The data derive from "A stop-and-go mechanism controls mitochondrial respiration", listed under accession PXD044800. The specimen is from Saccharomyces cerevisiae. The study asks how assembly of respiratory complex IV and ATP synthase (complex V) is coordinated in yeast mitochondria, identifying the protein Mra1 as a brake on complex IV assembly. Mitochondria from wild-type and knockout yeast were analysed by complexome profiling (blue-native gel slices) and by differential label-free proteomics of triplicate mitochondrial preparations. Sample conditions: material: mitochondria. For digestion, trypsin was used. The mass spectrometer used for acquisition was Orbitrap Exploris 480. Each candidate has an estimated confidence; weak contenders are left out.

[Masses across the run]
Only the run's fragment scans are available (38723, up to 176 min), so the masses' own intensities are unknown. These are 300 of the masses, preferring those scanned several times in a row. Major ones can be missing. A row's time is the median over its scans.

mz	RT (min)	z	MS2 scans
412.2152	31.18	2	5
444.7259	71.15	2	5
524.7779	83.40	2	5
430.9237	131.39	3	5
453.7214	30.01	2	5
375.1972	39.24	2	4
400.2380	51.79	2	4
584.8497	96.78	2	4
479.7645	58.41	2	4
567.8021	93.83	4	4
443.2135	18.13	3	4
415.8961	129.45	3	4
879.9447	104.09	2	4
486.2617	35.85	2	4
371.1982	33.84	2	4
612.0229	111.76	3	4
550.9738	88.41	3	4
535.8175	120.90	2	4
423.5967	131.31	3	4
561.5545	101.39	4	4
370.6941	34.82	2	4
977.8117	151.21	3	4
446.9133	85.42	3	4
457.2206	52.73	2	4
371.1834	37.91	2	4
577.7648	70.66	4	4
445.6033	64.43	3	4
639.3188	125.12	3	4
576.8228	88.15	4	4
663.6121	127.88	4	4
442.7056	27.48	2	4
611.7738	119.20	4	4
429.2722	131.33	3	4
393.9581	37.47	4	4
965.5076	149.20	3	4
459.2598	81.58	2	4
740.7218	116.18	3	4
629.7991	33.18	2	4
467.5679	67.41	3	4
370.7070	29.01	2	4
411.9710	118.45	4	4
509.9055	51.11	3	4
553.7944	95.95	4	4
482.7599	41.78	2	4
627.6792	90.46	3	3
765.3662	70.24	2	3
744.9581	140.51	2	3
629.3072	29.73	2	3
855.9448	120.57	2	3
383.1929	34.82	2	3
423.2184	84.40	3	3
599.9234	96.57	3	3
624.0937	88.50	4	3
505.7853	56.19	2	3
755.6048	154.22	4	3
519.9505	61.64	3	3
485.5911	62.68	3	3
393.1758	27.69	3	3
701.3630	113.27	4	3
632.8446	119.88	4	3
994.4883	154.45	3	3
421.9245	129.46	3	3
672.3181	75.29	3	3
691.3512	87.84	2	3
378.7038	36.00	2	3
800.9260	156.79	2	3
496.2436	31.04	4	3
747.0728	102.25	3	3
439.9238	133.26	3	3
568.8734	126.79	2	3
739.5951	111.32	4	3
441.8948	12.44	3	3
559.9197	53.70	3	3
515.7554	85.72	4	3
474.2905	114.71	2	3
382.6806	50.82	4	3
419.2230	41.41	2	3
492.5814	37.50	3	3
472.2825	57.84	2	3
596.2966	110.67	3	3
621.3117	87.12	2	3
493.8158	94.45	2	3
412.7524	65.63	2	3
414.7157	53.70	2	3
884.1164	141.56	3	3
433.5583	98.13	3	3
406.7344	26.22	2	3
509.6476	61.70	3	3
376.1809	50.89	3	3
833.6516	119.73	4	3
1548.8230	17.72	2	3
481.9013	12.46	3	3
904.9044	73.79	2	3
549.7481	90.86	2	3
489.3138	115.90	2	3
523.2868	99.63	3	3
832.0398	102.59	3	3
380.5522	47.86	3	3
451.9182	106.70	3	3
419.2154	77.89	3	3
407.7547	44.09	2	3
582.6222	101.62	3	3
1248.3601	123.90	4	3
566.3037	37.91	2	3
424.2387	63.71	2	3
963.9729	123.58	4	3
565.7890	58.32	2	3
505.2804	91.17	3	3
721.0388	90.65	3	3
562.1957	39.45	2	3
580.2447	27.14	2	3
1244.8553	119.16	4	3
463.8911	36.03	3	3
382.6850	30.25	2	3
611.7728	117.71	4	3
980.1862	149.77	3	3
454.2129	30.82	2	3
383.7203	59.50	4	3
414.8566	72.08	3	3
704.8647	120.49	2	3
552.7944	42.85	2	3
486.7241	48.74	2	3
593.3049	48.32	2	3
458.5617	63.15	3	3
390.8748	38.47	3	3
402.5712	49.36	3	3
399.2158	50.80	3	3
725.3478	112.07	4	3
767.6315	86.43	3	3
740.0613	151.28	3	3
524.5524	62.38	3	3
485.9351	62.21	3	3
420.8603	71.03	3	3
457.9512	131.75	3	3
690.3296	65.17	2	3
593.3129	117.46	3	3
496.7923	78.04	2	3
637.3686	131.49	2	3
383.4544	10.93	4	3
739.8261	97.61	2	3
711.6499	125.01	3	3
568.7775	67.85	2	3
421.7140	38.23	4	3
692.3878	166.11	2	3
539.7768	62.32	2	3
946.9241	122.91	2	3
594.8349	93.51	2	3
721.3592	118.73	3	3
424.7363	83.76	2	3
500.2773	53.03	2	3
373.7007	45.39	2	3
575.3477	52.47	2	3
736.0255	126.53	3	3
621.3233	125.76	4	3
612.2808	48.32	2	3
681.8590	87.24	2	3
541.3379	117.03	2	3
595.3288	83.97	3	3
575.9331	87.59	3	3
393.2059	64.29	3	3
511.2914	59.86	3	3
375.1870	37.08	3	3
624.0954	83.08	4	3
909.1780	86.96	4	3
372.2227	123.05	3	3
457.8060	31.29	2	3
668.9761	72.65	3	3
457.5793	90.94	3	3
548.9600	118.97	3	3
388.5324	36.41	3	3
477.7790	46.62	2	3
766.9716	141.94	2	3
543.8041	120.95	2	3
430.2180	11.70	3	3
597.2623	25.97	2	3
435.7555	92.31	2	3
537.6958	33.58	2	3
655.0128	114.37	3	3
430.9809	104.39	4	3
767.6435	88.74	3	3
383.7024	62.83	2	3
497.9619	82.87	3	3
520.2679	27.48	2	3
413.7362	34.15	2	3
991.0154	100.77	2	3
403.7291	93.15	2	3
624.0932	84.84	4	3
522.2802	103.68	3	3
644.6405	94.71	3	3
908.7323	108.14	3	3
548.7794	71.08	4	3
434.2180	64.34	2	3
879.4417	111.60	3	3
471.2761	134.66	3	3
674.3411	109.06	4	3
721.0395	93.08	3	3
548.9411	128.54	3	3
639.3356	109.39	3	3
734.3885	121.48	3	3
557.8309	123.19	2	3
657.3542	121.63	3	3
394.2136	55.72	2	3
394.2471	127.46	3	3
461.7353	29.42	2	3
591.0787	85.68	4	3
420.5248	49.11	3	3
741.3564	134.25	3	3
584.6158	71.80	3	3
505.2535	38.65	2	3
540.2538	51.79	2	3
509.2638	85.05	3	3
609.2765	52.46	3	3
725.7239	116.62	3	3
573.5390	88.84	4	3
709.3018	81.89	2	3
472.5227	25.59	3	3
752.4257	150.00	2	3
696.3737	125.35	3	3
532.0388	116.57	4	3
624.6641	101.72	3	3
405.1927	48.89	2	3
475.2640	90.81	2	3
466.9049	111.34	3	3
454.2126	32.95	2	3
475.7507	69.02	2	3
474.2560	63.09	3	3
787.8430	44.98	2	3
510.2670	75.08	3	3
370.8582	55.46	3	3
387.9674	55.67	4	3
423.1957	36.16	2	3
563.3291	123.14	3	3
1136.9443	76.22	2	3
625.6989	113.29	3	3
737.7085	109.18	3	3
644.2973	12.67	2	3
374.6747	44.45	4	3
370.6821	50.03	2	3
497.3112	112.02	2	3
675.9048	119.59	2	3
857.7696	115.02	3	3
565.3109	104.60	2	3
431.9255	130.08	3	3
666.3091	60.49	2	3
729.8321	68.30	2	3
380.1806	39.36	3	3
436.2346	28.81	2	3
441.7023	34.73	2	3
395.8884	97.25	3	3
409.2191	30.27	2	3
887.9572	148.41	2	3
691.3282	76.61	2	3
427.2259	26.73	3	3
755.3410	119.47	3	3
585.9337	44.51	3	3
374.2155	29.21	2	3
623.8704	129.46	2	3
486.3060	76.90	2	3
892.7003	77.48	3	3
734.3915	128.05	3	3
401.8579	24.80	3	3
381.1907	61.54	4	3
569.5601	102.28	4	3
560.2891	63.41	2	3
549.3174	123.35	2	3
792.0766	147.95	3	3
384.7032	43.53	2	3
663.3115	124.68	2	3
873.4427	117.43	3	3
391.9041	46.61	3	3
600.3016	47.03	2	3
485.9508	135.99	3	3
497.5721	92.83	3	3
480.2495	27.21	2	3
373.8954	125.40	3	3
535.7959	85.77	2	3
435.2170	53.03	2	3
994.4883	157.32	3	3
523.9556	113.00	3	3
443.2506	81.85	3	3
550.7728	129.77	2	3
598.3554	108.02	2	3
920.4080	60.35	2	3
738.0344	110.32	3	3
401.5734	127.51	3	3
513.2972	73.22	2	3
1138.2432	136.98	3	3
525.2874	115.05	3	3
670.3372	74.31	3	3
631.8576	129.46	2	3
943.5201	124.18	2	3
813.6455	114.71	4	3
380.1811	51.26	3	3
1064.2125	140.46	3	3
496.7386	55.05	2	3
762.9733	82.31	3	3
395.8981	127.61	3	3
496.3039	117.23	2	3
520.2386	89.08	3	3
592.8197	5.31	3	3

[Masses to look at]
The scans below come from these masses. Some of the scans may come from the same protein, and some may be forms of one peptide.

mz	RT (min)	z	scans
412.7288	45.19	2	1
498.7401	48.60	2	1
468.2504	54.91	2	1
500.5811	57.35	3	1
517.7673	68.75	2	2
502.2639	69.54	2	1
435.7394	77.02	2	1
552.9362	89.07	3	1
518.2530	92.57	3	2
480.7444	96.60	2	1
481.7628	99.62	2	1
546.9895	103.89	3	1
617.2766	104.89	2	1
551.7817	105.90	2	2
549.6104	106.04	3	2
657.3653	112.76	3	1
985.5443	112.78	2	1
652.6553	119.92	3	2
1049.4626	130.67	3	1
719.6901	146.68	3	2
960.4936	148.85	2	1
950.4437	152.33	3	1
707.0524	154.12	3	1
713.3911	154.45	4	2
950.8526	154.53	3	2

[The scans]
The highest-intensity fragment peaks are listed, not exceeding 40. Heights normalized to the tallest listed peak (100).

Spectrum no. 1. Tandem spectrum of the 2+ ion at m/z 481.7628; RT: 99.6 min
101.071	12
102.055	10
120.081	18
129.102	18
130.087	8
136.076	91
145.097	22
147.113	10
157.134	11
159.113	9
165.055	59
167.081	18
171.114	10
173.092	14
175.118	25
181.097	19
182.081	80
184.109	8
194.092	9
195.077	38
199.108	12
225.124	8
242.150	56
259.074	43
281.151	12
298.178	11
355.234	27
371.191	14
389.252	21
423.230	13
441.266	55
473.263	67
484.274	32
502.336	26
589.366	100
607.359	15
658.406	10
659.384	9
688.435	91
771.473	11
Possible peptides:
- IQLEPTVY: 99%
What each peak is: y1 (182.081) | y2 (281.151) | b2 (242.150) | b3 (355.234) | b4 (484.274) | b2-NH3 (225.124) | internal-PTV (298.178) | internal-QLE (371.191) | imm. Q (101.071) | imm. E (102.055) | imm. Y (136.076)

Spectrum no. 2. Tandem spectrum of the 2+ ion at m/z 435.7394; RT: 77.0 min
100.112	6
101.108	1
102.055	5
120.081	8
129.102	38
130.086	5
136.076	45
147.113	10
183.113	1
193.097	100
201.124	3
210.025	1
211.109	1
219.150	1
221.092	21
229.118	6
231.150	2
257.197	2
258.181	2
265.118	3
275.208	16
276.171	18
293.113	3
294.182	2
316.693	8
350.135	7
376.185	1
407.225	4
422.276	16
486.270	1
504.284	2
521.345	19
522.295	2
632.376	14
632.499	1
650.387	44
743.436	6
Possible peptides:
- GYEVFKK: 99%
What each peak is: y1 (147.113) | y2 (275.208) | y3 (422.276) | y4 (521.345) | y5 (650.387) | y6++ (407.225) | b2 (221.092) | b3 (350.135) | y1-H2O (129.102) | y1-NH3 (130.086) | y2-H2O (257.197) | y2-NH3 (258.181) | y5-H2O (632.376) | y5-H2O++ (316.693) | a2 (193.097) | internal-EV-CO (201.124) | internal-EV-H2O (211.109) | internal-EV (229.118) | internal-YE-CO (265.118) | internal-FK (276.171) | internal-YE (293.113) | internal-EVF (376.185) | internal-EVFK (504.284) | imm. K (101.108) | imm. E (102.055) | imm. F (120.081) | imm. Y (136.076)

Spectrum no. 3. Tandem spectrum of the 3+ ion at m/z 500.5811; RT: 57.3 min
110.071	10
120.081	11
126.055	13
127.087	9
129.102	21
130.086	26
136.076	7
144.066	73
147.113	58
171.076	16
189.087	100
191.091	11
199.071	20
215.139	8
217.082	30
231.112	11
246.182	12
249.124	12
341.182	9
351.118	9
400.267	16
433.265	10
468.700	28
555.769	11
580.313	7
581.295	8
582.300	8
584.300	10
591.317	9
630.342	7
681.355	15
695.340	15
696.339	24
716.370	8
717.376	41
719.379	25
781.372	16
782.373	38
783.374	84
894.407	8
Possible peptides:
- EFLGTHSHPLM[+15.9949]SK: 90%
What each peak is: y1 (147.113) | y3++ (191.091) | y5 (591.317) | y10++ (555.769) | y1-H2O (129.102) | y1-NH3 (130.086) | a2 (249.124) | imm. H (110.071) | imm. F (120.081)

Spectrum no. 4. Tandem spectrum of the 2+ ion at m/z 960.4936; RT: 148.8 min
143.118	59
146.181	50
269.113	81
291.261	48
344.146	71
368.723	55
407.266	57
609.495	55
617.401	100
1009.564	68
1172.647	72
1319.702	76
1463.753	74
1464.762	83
Possible peptides:
- E[+14.0157]E[+14.0157]GIGSFYSGFTPILFK: 40%
What each peak is: y3 (407.266) | y5 (617.401) | y9 (1009.564) | y10 (1172.647) | y11 (1319.702) | y13 (1463.753) | b3 (344.146) | b2-H2O (269.113) | y13 M+1 (1464.762)

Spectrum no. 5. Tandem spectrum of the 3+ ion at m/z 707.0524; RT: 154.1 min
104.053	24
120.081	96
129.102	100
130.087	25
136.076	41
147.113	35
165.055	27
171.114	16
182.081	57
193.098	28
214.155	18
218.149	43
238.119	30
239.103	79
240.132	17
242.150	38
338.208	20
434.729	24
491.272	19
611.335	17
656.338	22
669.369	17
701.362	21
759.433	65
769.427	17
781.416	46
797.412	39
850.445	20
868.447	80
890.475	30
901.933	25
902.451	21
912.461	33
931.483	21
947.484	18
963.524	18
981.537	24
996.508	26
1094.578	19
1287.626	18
Possible peptides:
- QIIAGEGAGALLTGFGPTLLGY: 90%
What each peak is: y1 (182.081) | y2 (239.103) | b2 (242.150) | b9 (797.412) | b10 (868.447) | b11 (981.537) | b3-NH3 (338.208) | b10-H2O (850.445) | b11-H2O (963.524) | a2 (214.155) | internal-LG (171.114) | imm. F (120.081) | imm. Y (136.076)

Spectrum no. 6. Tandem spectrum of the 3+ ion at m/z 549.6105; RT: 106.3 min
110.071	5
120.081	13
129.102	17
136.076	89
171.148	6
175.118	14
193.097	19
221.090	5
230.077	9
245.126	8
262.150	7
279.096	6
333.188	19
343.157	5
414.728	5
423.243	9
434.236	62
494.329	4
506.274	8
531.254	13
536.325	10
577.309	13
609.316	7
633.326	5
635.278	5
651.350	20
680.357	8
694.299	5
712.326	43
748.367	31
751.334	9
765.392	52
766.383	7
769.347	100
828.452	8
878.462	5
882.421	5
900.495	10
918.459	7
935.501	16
Possible peptides:
- KFFIDNLGYDTASR: 99%
What each peak is: y1 (175.118) | y2 (262.150) | y3 (333.188) | y4 (434.236) | y6 (712.326) | y7 (769.347) | y8 (882.421) | b3 (423.243) | b4 (536.325) | b5 (651.350) | b6 (765.392) | b8 (935.501) | y2-NH3 (245.126) | y5-H2O (531.254) | y7-H2O (751.334) | b6-NH3 (748.367) | b8-NH3 (918.459) | internal-GY-CO (193.097) | internal-GY (221.090) | internal-DN (230.077) | internal-YD (279.096) | imm. F (120.081) | imm. Y (136.076)

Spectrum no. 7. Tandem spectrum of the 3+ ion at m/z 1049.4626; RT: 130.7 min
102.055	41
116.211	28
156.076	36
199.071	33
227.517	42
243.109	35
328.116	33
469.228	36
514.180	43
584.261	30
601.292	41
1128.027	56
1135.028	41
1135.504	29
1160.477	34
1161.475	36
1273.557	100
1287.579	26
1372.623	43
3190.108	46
Possible peptides:
- ETEEGESEPIEEDWLVLDDAEETKESH at M+1: 90%
What each peak is: y1 (156.076) | y2 (243.109) | y5 (601.292) | y10 (1160.477) | y11 (1273.557) | y12 (1372.623) | y19++ (1128.027) | y5-NH3 (584.261) | a1 (102.055) | internal-EPIE (469.228) | y10 M+1 (1161.475)

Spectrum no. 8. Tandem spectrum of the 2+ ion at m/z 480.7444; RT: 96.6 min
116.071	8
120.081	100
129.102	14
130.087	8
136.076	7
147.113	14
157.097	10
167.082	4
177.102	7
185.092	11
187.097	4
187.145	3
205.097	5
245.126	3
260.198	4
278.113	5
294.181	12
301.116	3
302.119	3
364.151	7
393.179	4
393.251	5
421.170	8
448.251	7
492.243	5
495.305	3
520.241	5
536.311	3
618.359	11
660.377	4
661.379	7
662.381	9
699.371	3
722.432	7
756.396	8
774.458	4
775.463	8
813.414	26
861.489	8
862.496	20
Possible peptides:
- FGGYE[+14.0157]VFK: 90%
What each peak is: y1 (147.113) | y2 (294.181) | y3 (393.251) | y4 (536.311) | y5 (699.371) | y6 (756.396) | y7 (813.414) | b2 (205.097) | y1-H2O (129.102) | y1-NH3 (130.087) | a2 (177.102) | internal-GGY (278.113) | internal-GYE[+14.0157] (364.151) | internal-GGYE[+14.0157] (421.170) | imm. F (120.081) | imm. Y (136.076)

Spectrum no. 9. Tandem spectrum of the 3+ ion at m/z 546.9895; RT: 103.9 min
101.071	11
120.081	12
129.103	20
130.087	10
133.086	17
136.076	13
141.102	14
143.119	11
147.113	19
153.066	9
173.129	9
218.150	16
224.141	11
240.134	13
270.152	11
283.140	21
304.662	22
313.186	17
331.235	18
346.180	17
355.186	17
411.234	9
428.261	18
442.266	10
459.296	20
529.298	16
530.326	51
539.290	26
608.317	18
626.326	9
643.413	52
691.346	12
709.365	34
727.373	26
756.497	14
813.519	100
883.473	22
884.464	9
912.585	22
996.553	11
Possible peptides:
- [+57.0215]-KAPGQSTVGLLAQLAK: 40%
- K[+57.0215]APGQSTVGLLAQLAK: 30%
Positional isomers that this scan does not fully resolve.
What each peak is (best match): y1 (147.113) | y2 (218.150) | y3 (331.235) | y4 (459.296) | y5 (530.326) | y6 (643.413) | y7 (756.497) | y8 (813.519) | y9 (912.585) | b4 (411.234) | b5 (539.290) | b5++ (270.152) | b6 (626.326) | b7 (727.373) | b9 (883.473) | b10 (996.553) | y1-H2O (129.103) | y1-NH3 (130.087) | y4-NH3 (442.266) | b2-NH3 (240.134) | b2-H2O++ (120.081) | b6-H2O (608.317) | b6-H2O++ (304.662) | b7-H2O (709.365) | b7-H2O++ (355.186) | internal-PGQ (283.140) | internal-LAQ (313.186) | imm. Q (101.071)

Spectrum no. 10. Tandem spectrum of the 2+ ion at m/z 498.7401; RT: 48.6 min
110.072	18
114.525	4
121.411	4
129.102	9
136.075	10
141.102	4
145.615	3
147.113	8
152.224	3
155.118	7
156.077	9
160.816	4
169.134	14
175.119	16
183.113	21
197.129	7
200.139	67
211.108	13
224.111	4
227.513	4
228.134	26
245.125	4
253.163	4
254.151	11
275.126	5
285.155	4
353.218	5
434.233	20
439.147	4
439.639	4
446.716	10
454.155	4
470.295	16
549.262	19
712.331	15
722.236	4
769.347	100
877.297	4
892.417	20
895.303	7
Compared with scan 6, the neutral mass is about 650.34 Da lighter. Shared peaks include scan 6's y1, y4, y6 and y7. Moved by the same mass: scan 6's b8 to 285.155 (b3 here).
Possible peptides:
- NLGYDTASR: 99%
What each peak is: y1 (175.119) | y4 (434.233) | y5 (549.262) | y6 (712.331) | y7 (769.347) | b2 (228.134) | b3 (285.155) | y2-NH3 (245.125) | b2-NH3 (211.108) | a2 (200.139) | imm. Y (136.075)

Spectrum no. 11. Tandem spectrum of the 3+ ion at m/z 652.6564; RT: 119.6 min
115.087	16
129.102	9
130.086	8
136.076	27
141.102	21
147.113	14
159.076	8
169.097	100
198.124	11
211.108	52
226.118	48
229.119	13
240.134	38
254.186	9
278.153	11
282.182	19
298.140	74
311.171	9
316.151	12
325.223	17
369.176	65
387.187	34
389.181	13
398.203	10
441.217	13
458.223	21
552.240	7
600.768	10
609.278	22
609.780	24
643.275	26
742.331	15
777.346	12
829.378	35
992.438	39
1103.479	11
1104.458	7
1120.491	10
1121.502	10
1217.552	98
Possible peptides:
- [+42.0106]-SVSAAPAIPQYSVSDYMK: 90%
What each peak is: y1 (147.113) | y2 (278.153) | y3 (441.217) | y5 (643.275) | y7 (829.378) | y8 (992.438) | y9 (1120.491) | y10 (1217.552) | y10++ (609.278) | b2 (229.119) | b3 (316.151) | b4 (387.187) | b5 (458.223) | y1-H2O (129.102) | y1-NH3 (130.086) | y9-NH3 (1103.479) | y9-NH3++ (552.240) | y10-NH3++ (600.768) | b2-H2O (211.108) | b3-H2O (298.140) | b4-H2O (369.176) | internal-AP-CO (141.102) | internal-SA (159.076) | internal-AP (169.097) | internal-PQ-CO (198.124) | internal-PQ (226.118) | internal-AAP (240.134) | internal-PAI (282.182) | internal-AAPA (311.171) | internal-PQY (389.181) | imm. Y (136.076) | y10++ M+1 (609.780) | y9 M+1 (1121.502)

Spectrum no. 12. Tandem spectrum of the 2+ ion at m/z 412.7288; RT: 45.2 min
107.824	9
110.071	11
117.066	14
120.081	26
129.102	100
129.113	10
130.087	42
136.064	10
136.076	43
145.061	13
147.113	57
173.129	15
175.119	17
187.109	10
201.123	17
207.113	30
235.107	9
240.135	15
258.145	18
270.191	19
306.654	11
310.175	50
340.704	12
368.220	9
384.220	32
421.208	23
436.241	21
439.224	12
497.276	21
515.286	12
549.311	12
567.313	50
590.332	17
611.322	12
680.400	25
Possible peptides:
- GSLKEYK: 99%
What each peak is: y1 (147.113) | y2 (310.175) | y3 (439.224) | y4 (567.313) | y5 (680.400) | y5++ (340.704) | y6++ (384.220) | b2 (145.061) | b3 (258.145) | b5 (515.286) | y1-H2O (129.102) | y1-NH3 (130.087) | y3-H2O (421.208) | y4-H2O (549.311) | b3-H2O (240.135) | b5-H2O (497.276) | a2 (117.066) | internal-SL-CO (173.129) | internal-SL (201.123) | imm. Y (136.076)

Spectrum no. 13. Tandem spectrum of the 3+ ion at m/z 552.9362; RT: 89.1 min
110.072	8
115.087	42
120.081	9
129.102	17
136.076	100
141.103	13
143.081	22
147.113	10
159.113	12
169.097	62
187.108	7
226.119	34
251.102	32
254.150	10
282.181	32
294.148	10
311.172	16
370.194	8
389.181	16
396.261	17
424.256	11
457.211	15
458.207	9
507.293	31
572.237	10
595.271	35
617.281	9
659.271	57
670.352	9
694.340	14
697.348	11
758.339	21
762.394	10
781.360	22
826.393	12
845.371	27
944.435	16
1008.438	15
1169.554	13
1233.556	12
Possible peptides:
- AAPAIPQYSVSDYM[+15.9949]K: 99%
What each peak is: y1 (147.113) | y2 (294.148) | y3 (457.211) | y4 (572.237) | y5 (659.271) | y6 (758.339) | y7 (845.371) | y8 (1008.438) | y10 (1233.556) | y10++ (617.281) | b2 (143.081) | b4 (311.172) | b5 (424.256) | y1-H2O (129.102) | y5-CH4SO (595.271) | y6-CH4SO (694.340) | y8-CH4SO (944.435) | y10-CH4SO (1169.554) | a2 (115.087) | a5 (396.261) | internal-AP-CO (141.103) | internal-SV-CO (159.113) | internal-AP (169.097) | internal-SV (187.108) | internal-PQ (226.119) | internal-YS (251.102) | internal-PAI (282.181) | internal-PQY (389.181) | internal-PAIPQ (507.293) | internal-PAIPQY (670.352) | imm. Y (136.076)

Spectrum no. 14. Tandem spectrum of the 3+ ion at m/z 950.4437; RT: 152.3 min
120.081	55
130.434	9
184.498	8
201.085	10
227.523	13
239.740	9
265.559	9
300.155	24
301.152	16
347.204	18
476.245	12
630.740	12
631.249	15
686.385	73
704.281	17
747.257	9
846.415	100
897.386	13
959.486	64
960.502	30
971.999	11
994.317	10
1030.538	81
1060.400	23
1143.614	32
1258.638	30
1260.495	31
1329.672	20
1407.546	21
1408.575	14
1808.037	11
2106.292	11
Possible peptides:
- NSVYM[+15.9949]GSAAM[+31.9898]AEFLADIALC[+57.0215]PLEATR: 85%
What each peak is: y3 (347.204) | y4 (476.245) | y6 (686.385) | y7 (846.415) | y8 (959.486) | y9 (1030.538) | y10 (1143.614) | y11 (1258.638) | y12 (1329.672) | b3 (301.152) | b9 (897.386) | b10 (1060.400) | b12 (1260.495) | b13 (1407.546) | internal-AE (201.085) | internal-LAD (300.155) | imm. F (120.081)

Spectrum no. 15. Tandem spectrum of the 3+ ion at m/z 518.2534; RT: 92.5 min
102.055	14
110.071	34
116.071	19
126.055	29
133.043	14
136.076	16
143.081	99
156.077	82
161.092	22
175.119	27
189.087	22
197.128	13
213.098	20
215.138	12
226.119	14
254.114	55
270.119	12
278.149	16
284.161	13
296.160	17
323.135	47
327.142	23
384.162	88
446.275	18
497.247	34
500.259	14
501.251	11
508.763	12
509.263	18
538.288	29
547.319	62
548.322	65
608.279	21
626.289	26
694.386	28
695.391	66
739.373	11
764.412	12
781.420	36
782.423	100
Possible peptides:
- STLGC[+57.0215]PPTIEIGGGGH: 99%
What each peak is: y1 (156.077) | y2 (213.098) | y3 (270.119) | y4 (327.142) | y5 (384.162) | y6 (497.247) | y7 (626.289) | y8 (739.373) | b2 (189.087) | y7-H2O (608.279) | y11-H2O++ (508.763) | b3-H2O (284.161) | a2 (161.092) | internal-PPT-H2O (278.149) | internal-PPT (296.160) | internal-PPTIE (538.288) | imm. E (102.055) | imm. H (110.071) | imm. C(cam) (133.043)

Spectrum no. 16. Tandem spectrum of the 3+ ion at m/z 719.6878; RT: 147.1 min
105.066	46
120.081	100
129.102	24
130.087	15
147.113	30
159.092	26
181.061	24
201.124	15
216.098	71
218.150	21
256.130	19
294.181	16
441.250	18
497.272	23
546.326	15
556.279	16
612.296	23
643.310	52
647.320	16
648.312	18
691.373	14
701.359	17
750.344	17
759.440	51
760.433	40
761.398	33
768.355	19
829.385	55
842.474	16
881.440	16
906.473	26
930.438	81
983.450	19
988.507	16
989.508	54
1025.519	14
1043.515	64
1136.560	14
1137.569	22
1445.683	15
Possible peptides:
- SQPASLQDSSILTWSDFFK: 99%
What each peak is: y1 (147.113) | y2 (294.181) | y3 (441.250) | y4 (556.279) | y5 (643.310) | y6 (829.385) | y7 (930.438) | y8 (1043.515) | y12 (1445.683) | b2 (216.098) | y1-H2O (129.102) | y1-NH3 (130.087) | y8-H2O (1025.519) | b10-H2O (983.450) | internal-SL (201.124) | internal-PAS (256.130) | internal-PASLQ (497.272) | internal-PASLQD (612.296) | imm. F (120.081) | imm. W (159.092)

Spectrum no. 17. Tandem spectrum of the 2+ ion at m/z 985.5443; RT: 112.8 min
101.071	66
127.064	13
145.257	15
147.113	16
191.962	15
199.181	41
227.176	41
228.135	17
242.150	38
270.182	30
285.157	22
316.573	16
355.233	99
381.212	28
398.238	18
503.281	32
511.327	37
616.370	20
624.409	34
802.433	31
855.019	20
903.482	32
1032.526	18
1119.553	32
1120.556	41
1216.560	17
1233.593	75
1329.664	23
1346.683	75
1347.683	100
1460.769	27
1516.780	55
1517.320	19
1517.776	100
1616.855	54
Possible peptides:
- ILQVGIINSETGEIEQVK: 99%
What each peak is: y1 (147.113) | y4 (503.281) | y5 (616.370) | y7 (802.433) | y8 (903.482) | y9 (1032.526) | y10 (1119.553) | y11 (1233.593) | y12 (1346.683) | y14 (1516.780) | b2 (227.176) | b3 (355.233) | b5 (511.327) | b6 (624.409) | y11-NH3 (1216.560) | y12-NH3 (1329.664) | a2 (199.181) | internal-QV (228.135) | internal-LQ (242.150) | internal-VGI (270.182) | internal-QVG (285.157) | internal-LQVG (398.238) | imm. Q (101.071) | y10 M+1 (1120.556) | y12 M+1 (1347.683) | y14 M+1 (1517.776)

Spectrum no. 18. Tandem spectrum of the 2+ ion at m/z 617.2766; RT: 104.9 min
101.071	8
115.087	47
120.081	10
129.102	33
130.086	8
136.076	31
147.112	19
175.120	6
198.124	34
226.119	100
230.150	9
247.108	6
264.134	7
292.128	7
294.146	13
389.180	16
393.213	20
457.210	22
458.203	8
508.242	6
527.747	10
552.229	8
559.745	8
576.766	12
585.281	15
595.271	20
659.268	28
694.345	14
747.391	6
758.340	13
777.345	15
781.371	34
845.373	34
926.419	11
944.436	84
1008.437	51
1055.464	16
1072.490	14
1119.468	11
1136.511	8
Relative to scan 13, the neutral mass is about 423.25 Da lighter. Recurring here: that scan's y1, y2, y3, y5, y6, y7 and y8.
Possible peptides:
- PQYSVSDYM[+15.9949]K: 99%
What each peak is: y1 (147.112) | y2 (294.146) | y3 (457.210) | y5 (659.268) | y6 (758.340) | y7 (845.373) | y8 (1008.437) | y9 (1136.511) | b2 (226.119) | b3 (389.180) | b7 (777.345) | y1-H2O (129.102) | y1-NH3 (130.086) | y2-CH4SO (230.150) | y3-CH4SO (393.213) | y4-CH4SO (508.242) | y5-CH4SO (595.271) | y6-CH4SO (694.345) | y7-CH4SO (781.371) | y8-CH4SO (944.436) | y9-CH4SO (1072.490) | y9-NH3 (1119.468) | y9-H2O++ (559.745) | b4-H2O (458.203) | a2 (198.124) | precursor-CH4SO++ (585.281) | internal-QY-CO (264.134) | internal-QY (292.128) | imm. Q (101.071) | imm. Y (136.076)

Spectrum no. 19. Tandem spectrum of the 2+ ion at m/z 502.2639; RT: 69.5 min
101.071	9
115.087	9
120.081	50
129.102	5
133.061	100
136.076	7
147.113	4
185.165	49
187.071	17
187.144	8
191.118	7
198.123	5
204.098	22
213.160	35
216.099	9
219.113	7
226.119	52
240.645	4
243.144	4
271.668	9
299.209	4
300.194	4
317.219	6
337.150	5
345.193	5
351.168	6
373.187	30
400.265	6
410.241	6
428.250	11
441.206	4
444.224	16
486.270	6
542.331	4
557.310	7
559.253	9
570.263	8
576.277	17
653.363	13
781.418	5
Possible peptides:
- LVSQPQFAN: 99%
What each peak is: y1 (133.061) | y2 (204.098) | y3 (351.168) | y5 (576.277) | b2 (213.160) | b3 (300.194) | b4 (428.250) | b6 (653.363) | y2-NH3 (187.071) | y5-NH3 (559.253) | b4-H2O (410.241) | a2 (185.165) | internal-FA-CO (191.118) | internal-QP-CO (198.123) | internal-SQ (216.099) | internal-FA (219.113) | internal-QP (226.119) | internal-PQF (373.187) | internal-SQPQ (441.206) | internal-PQFA (444.224) | imm. Q (101.071) | imm. F (120.081)

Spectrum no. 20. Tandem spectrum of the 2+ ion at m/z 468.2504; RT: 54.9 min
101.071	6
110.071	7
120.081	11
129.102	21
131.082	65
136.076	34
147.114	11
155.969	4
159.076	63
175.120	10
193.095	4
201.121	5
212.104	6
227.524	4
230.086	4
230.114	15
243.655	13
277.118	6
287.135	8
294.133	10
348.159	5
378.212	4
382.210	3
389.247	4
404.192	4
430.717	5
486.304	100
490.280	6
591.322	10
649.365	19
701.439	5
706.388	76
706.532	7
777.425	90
Possible peptides:
- SAAGYPLTR: 99%
What each peak is: y1 (175.120) | y3 (389.247) | y4 (486.304) | y4++ (243.655) | y5 (649.365) | y6 (706.388) | y7 (777.425) | b2 (159.076) | b3 (230.114) | b4 (287.135) | b3-H2O (212.104) | a2 (131.082) | imm. Y (136.076)

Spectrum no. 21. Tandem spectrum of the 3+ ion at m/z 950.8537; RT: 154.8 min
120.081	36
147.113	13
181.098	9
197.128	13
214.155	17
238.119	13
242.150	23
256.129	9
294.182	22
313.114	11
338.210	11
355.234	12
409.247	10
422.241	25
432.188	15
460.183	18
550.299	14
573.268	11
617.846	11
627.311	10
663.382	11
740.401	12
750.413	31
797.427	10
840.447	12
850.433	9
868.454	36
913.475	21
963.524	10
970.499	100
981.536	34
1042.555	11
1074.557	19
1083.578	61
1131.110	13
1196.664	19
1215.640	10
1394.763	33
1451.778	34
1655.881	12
Relative to scan 5, this peptide measures about 731.40 Da heavier. Recurring here: scan 5's b2, b10 and b11. Moved by the same mass: scan 5's y1 to 913.475 (y8 here), y2 to 970.499 (y9 here).
Possible peptides:
- QIIAGEGAGALLTGFGPTLLGYSIQGAFK: 99%
What each peak is: y1 (147.113) | y2 (294.182) | y4 (422.241) | y5 (550.299) | y6 (663.382) | y7 (750.413) | y8 (913.475) | y9 (970.499) | y10 (1083.578) | y11 (1196.664) | y13 (1394.763) | y14 (1451.778) | y16 (1655.881) | b2 (242.150) | b3 (355.234) | b8 (740.401) | b10 (868.454) | b11 (981.536) | b3-NH3 (338.210) | b4-NH3 (409.247) | b11-H2O (963.524) | a2 (214.155) | internal-GPT-H2O (238.119) | internal-GPT (256.129) | imm. F (120.081)

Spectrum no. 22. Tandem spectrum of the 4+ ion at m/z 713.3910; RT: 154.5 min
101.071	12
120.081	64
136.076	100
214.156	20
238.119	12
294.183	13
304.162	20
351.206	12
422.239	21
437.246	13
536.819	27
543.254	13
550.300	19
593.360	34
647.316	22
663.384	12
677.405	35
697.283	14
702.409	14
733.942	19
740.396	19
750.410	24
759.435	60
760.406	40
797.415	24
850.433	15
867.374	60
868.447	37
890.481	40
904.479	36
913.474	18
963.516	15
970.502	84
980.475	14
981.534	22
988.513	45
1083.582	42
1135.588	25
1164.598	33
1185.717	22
The same neutral mass as scan 21, at another charge and at about the same time. The peaks in common include scan 21's y2, y4, y5, y6, y7, y8, y9 and y10.
Possible peptides:
- QIIAGEGAGALLTGFGPTLLGYSIQGAFK: 90%
What each peak is: y2 (294.183) | y4 (422.239) | y5 (550.300) | y6 (663.384) | y7 (750.410) | y8 (913.474) | y9 (970.502) | y10 (1083.582) | b8 (740.396) | b9 (797.415) | b10 (868.447) | b11 (981.534) | b10-H2O (850.433) | b11-H2O (963.516) | a1 (101.071) | a2 (214.156) | imm. F (120.081) | imm. Y (136.076)

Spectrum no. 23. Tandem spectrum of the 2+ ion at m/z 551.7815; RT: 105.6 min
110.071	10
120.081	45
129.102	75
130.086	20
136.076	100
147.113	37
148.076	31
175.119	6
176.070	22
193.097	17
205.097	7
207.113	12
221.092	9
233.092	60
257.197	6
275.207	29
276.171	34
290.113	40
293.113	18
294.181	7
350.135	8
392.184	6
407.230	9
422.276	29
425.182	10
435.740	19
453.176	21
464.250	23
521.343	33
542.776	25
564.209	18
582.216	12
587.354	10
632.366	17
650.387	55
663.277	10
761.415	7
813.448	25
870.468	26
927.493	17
Against scan 2, this peptide measures about 232.08 Da heavier. Shared peaks include that scan's y1, y2, y3, y4, y5 and y6++. Moved by the same mass: scan 2's b2 to 453.176 (b4 here), b3 to 582.216 (b5 here).
Possible peptides:
- [+27.9949]-FGGYEVFKK: 90%
What each peak is: y1 (147.113) | y2 (275.207) | y3 (422.276) | y4 (521.343) | y5 (650.387) | y6 (813.448) | y6++ (407.230) | y7 (870.468) | y7++ (435.740) | y8 (927.493) | y8++ (464.250) | b1 (176.070) | b2 (233.092) | b3 (290.113) | b4 (453.176) | b5 (582.216) | y1-H2O (129.102) | y1-NH3 (130.086) | y2-H2O (257.197) | b5-H2O (564.209) | b6-H2O (663.277) | a1 (148.076) | a2 (205.097) | a4 (425.182) | precursor-H2O++ (542.776) | internal-GY-CO (193.097) | internal-GY (221.092) | internal-FK (276.171) | internal-YE (293.113) | internal-GYE (350.135) | internal-YEV (392.184) | imm. F (120.081) | imm. Y (136.076)

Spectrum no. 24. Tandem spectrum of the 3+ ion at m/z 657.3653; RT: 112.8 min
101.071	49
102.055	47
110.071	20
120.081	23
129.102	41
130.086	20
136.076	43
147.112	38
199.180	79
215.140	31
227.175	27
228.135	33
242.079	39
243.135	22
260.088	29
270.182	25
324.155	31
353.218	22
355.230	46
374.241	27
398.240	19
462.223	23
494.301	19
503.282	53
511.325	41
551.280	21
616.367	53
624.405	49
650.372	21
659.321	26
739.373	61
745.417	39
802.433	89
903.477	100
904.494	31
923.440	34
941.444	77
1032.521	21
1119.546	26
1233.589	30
The same neutral mass as scan 17, in a different charge state and at about the same time. Shared peaks include that scan's y1, y4, y5, y7, y8, y9, y10 and y11.
Possible peptides:
- ILQVGIINSETGEIEQVK: 99%
What each peak is: y1 (147.112) | y3 (374.241) | y4 (503.282) | y5 (616.367) | y6 (745.417) | y7 (802.433) | y8 (903.477) | y9 (1032.521) | y10 (1119.546) | y11 (1233.589) | b2 (227.175) | b3 (355.230) | b5 (511.325) | b6 (624.405) | y1-H2O (129.102) | y1-NH3 (130.086) | y4-H2O++ (243.135) | y10-H2O++ (551.280) | b5-NH3 (494.301) | a2 (199.180) | internal-QV (228.135) | internal-VGI (270.182) | internal-LQVG (398.240) | imm. Q (101.071) | imm. E (102.055)

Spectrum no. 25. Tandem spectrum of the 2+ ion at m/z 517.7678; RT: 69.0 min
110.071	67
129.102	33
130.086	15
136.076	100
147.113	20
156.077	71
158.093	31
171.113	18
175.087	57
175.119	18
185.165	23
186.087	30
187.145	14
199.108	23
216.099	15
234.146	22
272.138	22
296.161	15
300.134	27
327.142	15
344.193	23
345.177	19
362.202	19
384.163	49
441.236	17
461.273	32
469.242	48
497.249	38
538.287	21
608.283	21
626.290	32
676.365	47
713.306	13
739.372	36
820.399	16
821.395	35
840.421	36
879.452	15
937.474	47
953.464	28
Relative to scan 15, the neutral mass is about 518.22 Da lighter. Shared peaks include that scan's y1, y4, y5, y6, y7 and y8.
Possible peptides:
- PPTIEIGGGGH: 99%
What each peak is: y1 (156.077) | y4 (327.142) | y5 (384.163) | y6 (497.249) | y7 (626.290) | y8 (739.372) | y9 (840.421) | y10 (937.474) | y10++ (469.242) | b3 (296.161) | b5 (538.287) | b10 (879.452) | y7-H2O (608.283) | internal-IG (171.113) | internal-PT (199.108) | internal-PTIE (441.236) | imm. H (110.071)

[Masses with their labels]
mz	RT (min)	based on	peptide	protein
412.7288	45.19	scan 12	GSLKEYK	PAM17
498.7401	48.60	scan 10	NLGYDTASR	MIR1
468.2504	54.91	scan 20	SAAGYPLTR	YLH47
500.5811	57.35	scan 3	EFLGTHSHPLM[+15.9949]SK	PSD1
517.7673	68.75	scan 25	PPTIEIGGGGH	MIR1
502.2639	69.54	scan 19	LVSQPQFAN	MIR1
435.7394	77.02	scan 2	GYEVFKK	MIR1
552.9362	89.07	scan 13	AAPAIPQYSVSDYM[+15.9949]K	MIR1
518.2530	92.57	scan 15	STLGC[+57.0215]PPTIEIGGGGH	MIR1
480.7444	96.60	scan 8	FGGYE[+14.0157]VFK	MIR1
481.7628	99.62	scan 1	IQLEPTVY	MIR1
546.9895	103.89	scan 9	[+57.0215]-KAPGQSTVGLLAQLAK (only a guess)	MIR1, if the peptide is right
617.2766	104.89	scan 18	PQYSVSDYM[+15.9949]K	MIR1
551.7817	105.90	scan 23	[+27.9949]-FGGYEVFKK	MIR1
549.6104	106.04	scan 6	KFFIDNLGYDTASR	MIR1
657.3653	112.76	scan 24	ILQVGIINSETGEIEQVK	PSD1
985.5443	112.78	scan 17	ILQVGIINSETGEIEQVK	PSD1
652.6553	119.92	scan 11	[+42.0106]-SVSAAPAIPQYSVSDYMK	MIR1
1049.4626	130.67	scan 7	ETEEGESEPIEEDWLVLDDAEETKESH at M+1	a variant or close relative of ATP14
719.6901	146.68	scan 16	SQPASLQDSSILTWSDFFK	PAM17
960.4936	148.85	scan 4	E[+14.0157]E[+14.0157]GIGSFYSGFTPILFK (only a guess)	MIR1, if the peptide is right
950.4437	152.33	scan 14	NSVYM[+15.9949]GSAAM[+31.9898]AEFLADIALC[+57.0215]PLEATR	MIR1
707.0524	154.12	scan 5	QIIAGEGAGALLTGFGPTLLGY	MIR1
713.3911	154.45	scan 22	QIIAGEGAGALLTGFGPTLLGYSIQGAFK	MIR1
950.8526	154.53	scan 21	QIIAGEGAGALLTGFGPTLLGYSIQGAFK	MIR1

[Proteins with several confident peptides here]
- Scans 1, 2, 5, 6, 8, 10, 11, 13, 14, 15, 18, 19, 21, 22, 23 and 25: 15 peptides of Mitochondrial phosphate carrier protein (MIR1, P23641). These scans cover residues 2-19, 45-52, 62-112, 115-140, 143-151 and 296-311 of its 311 residues. Scans 4 and 9 may belong here too.
- Scans 3, 17 and 24: 2 peptides of Phosphatidylserine decarboxylase proenzyme 1, mitochondrial (PSD1, P39006). These scans cover residues 213-230 and 238-250 of its 500 residues.
- Scans 12 and 16: 2 peptides of Presequence translocated-associated motor subunit PAM17, mitochondrial (PAM17, P36147). These scans cover residues 38-56 and 174-180 of its 197 residues.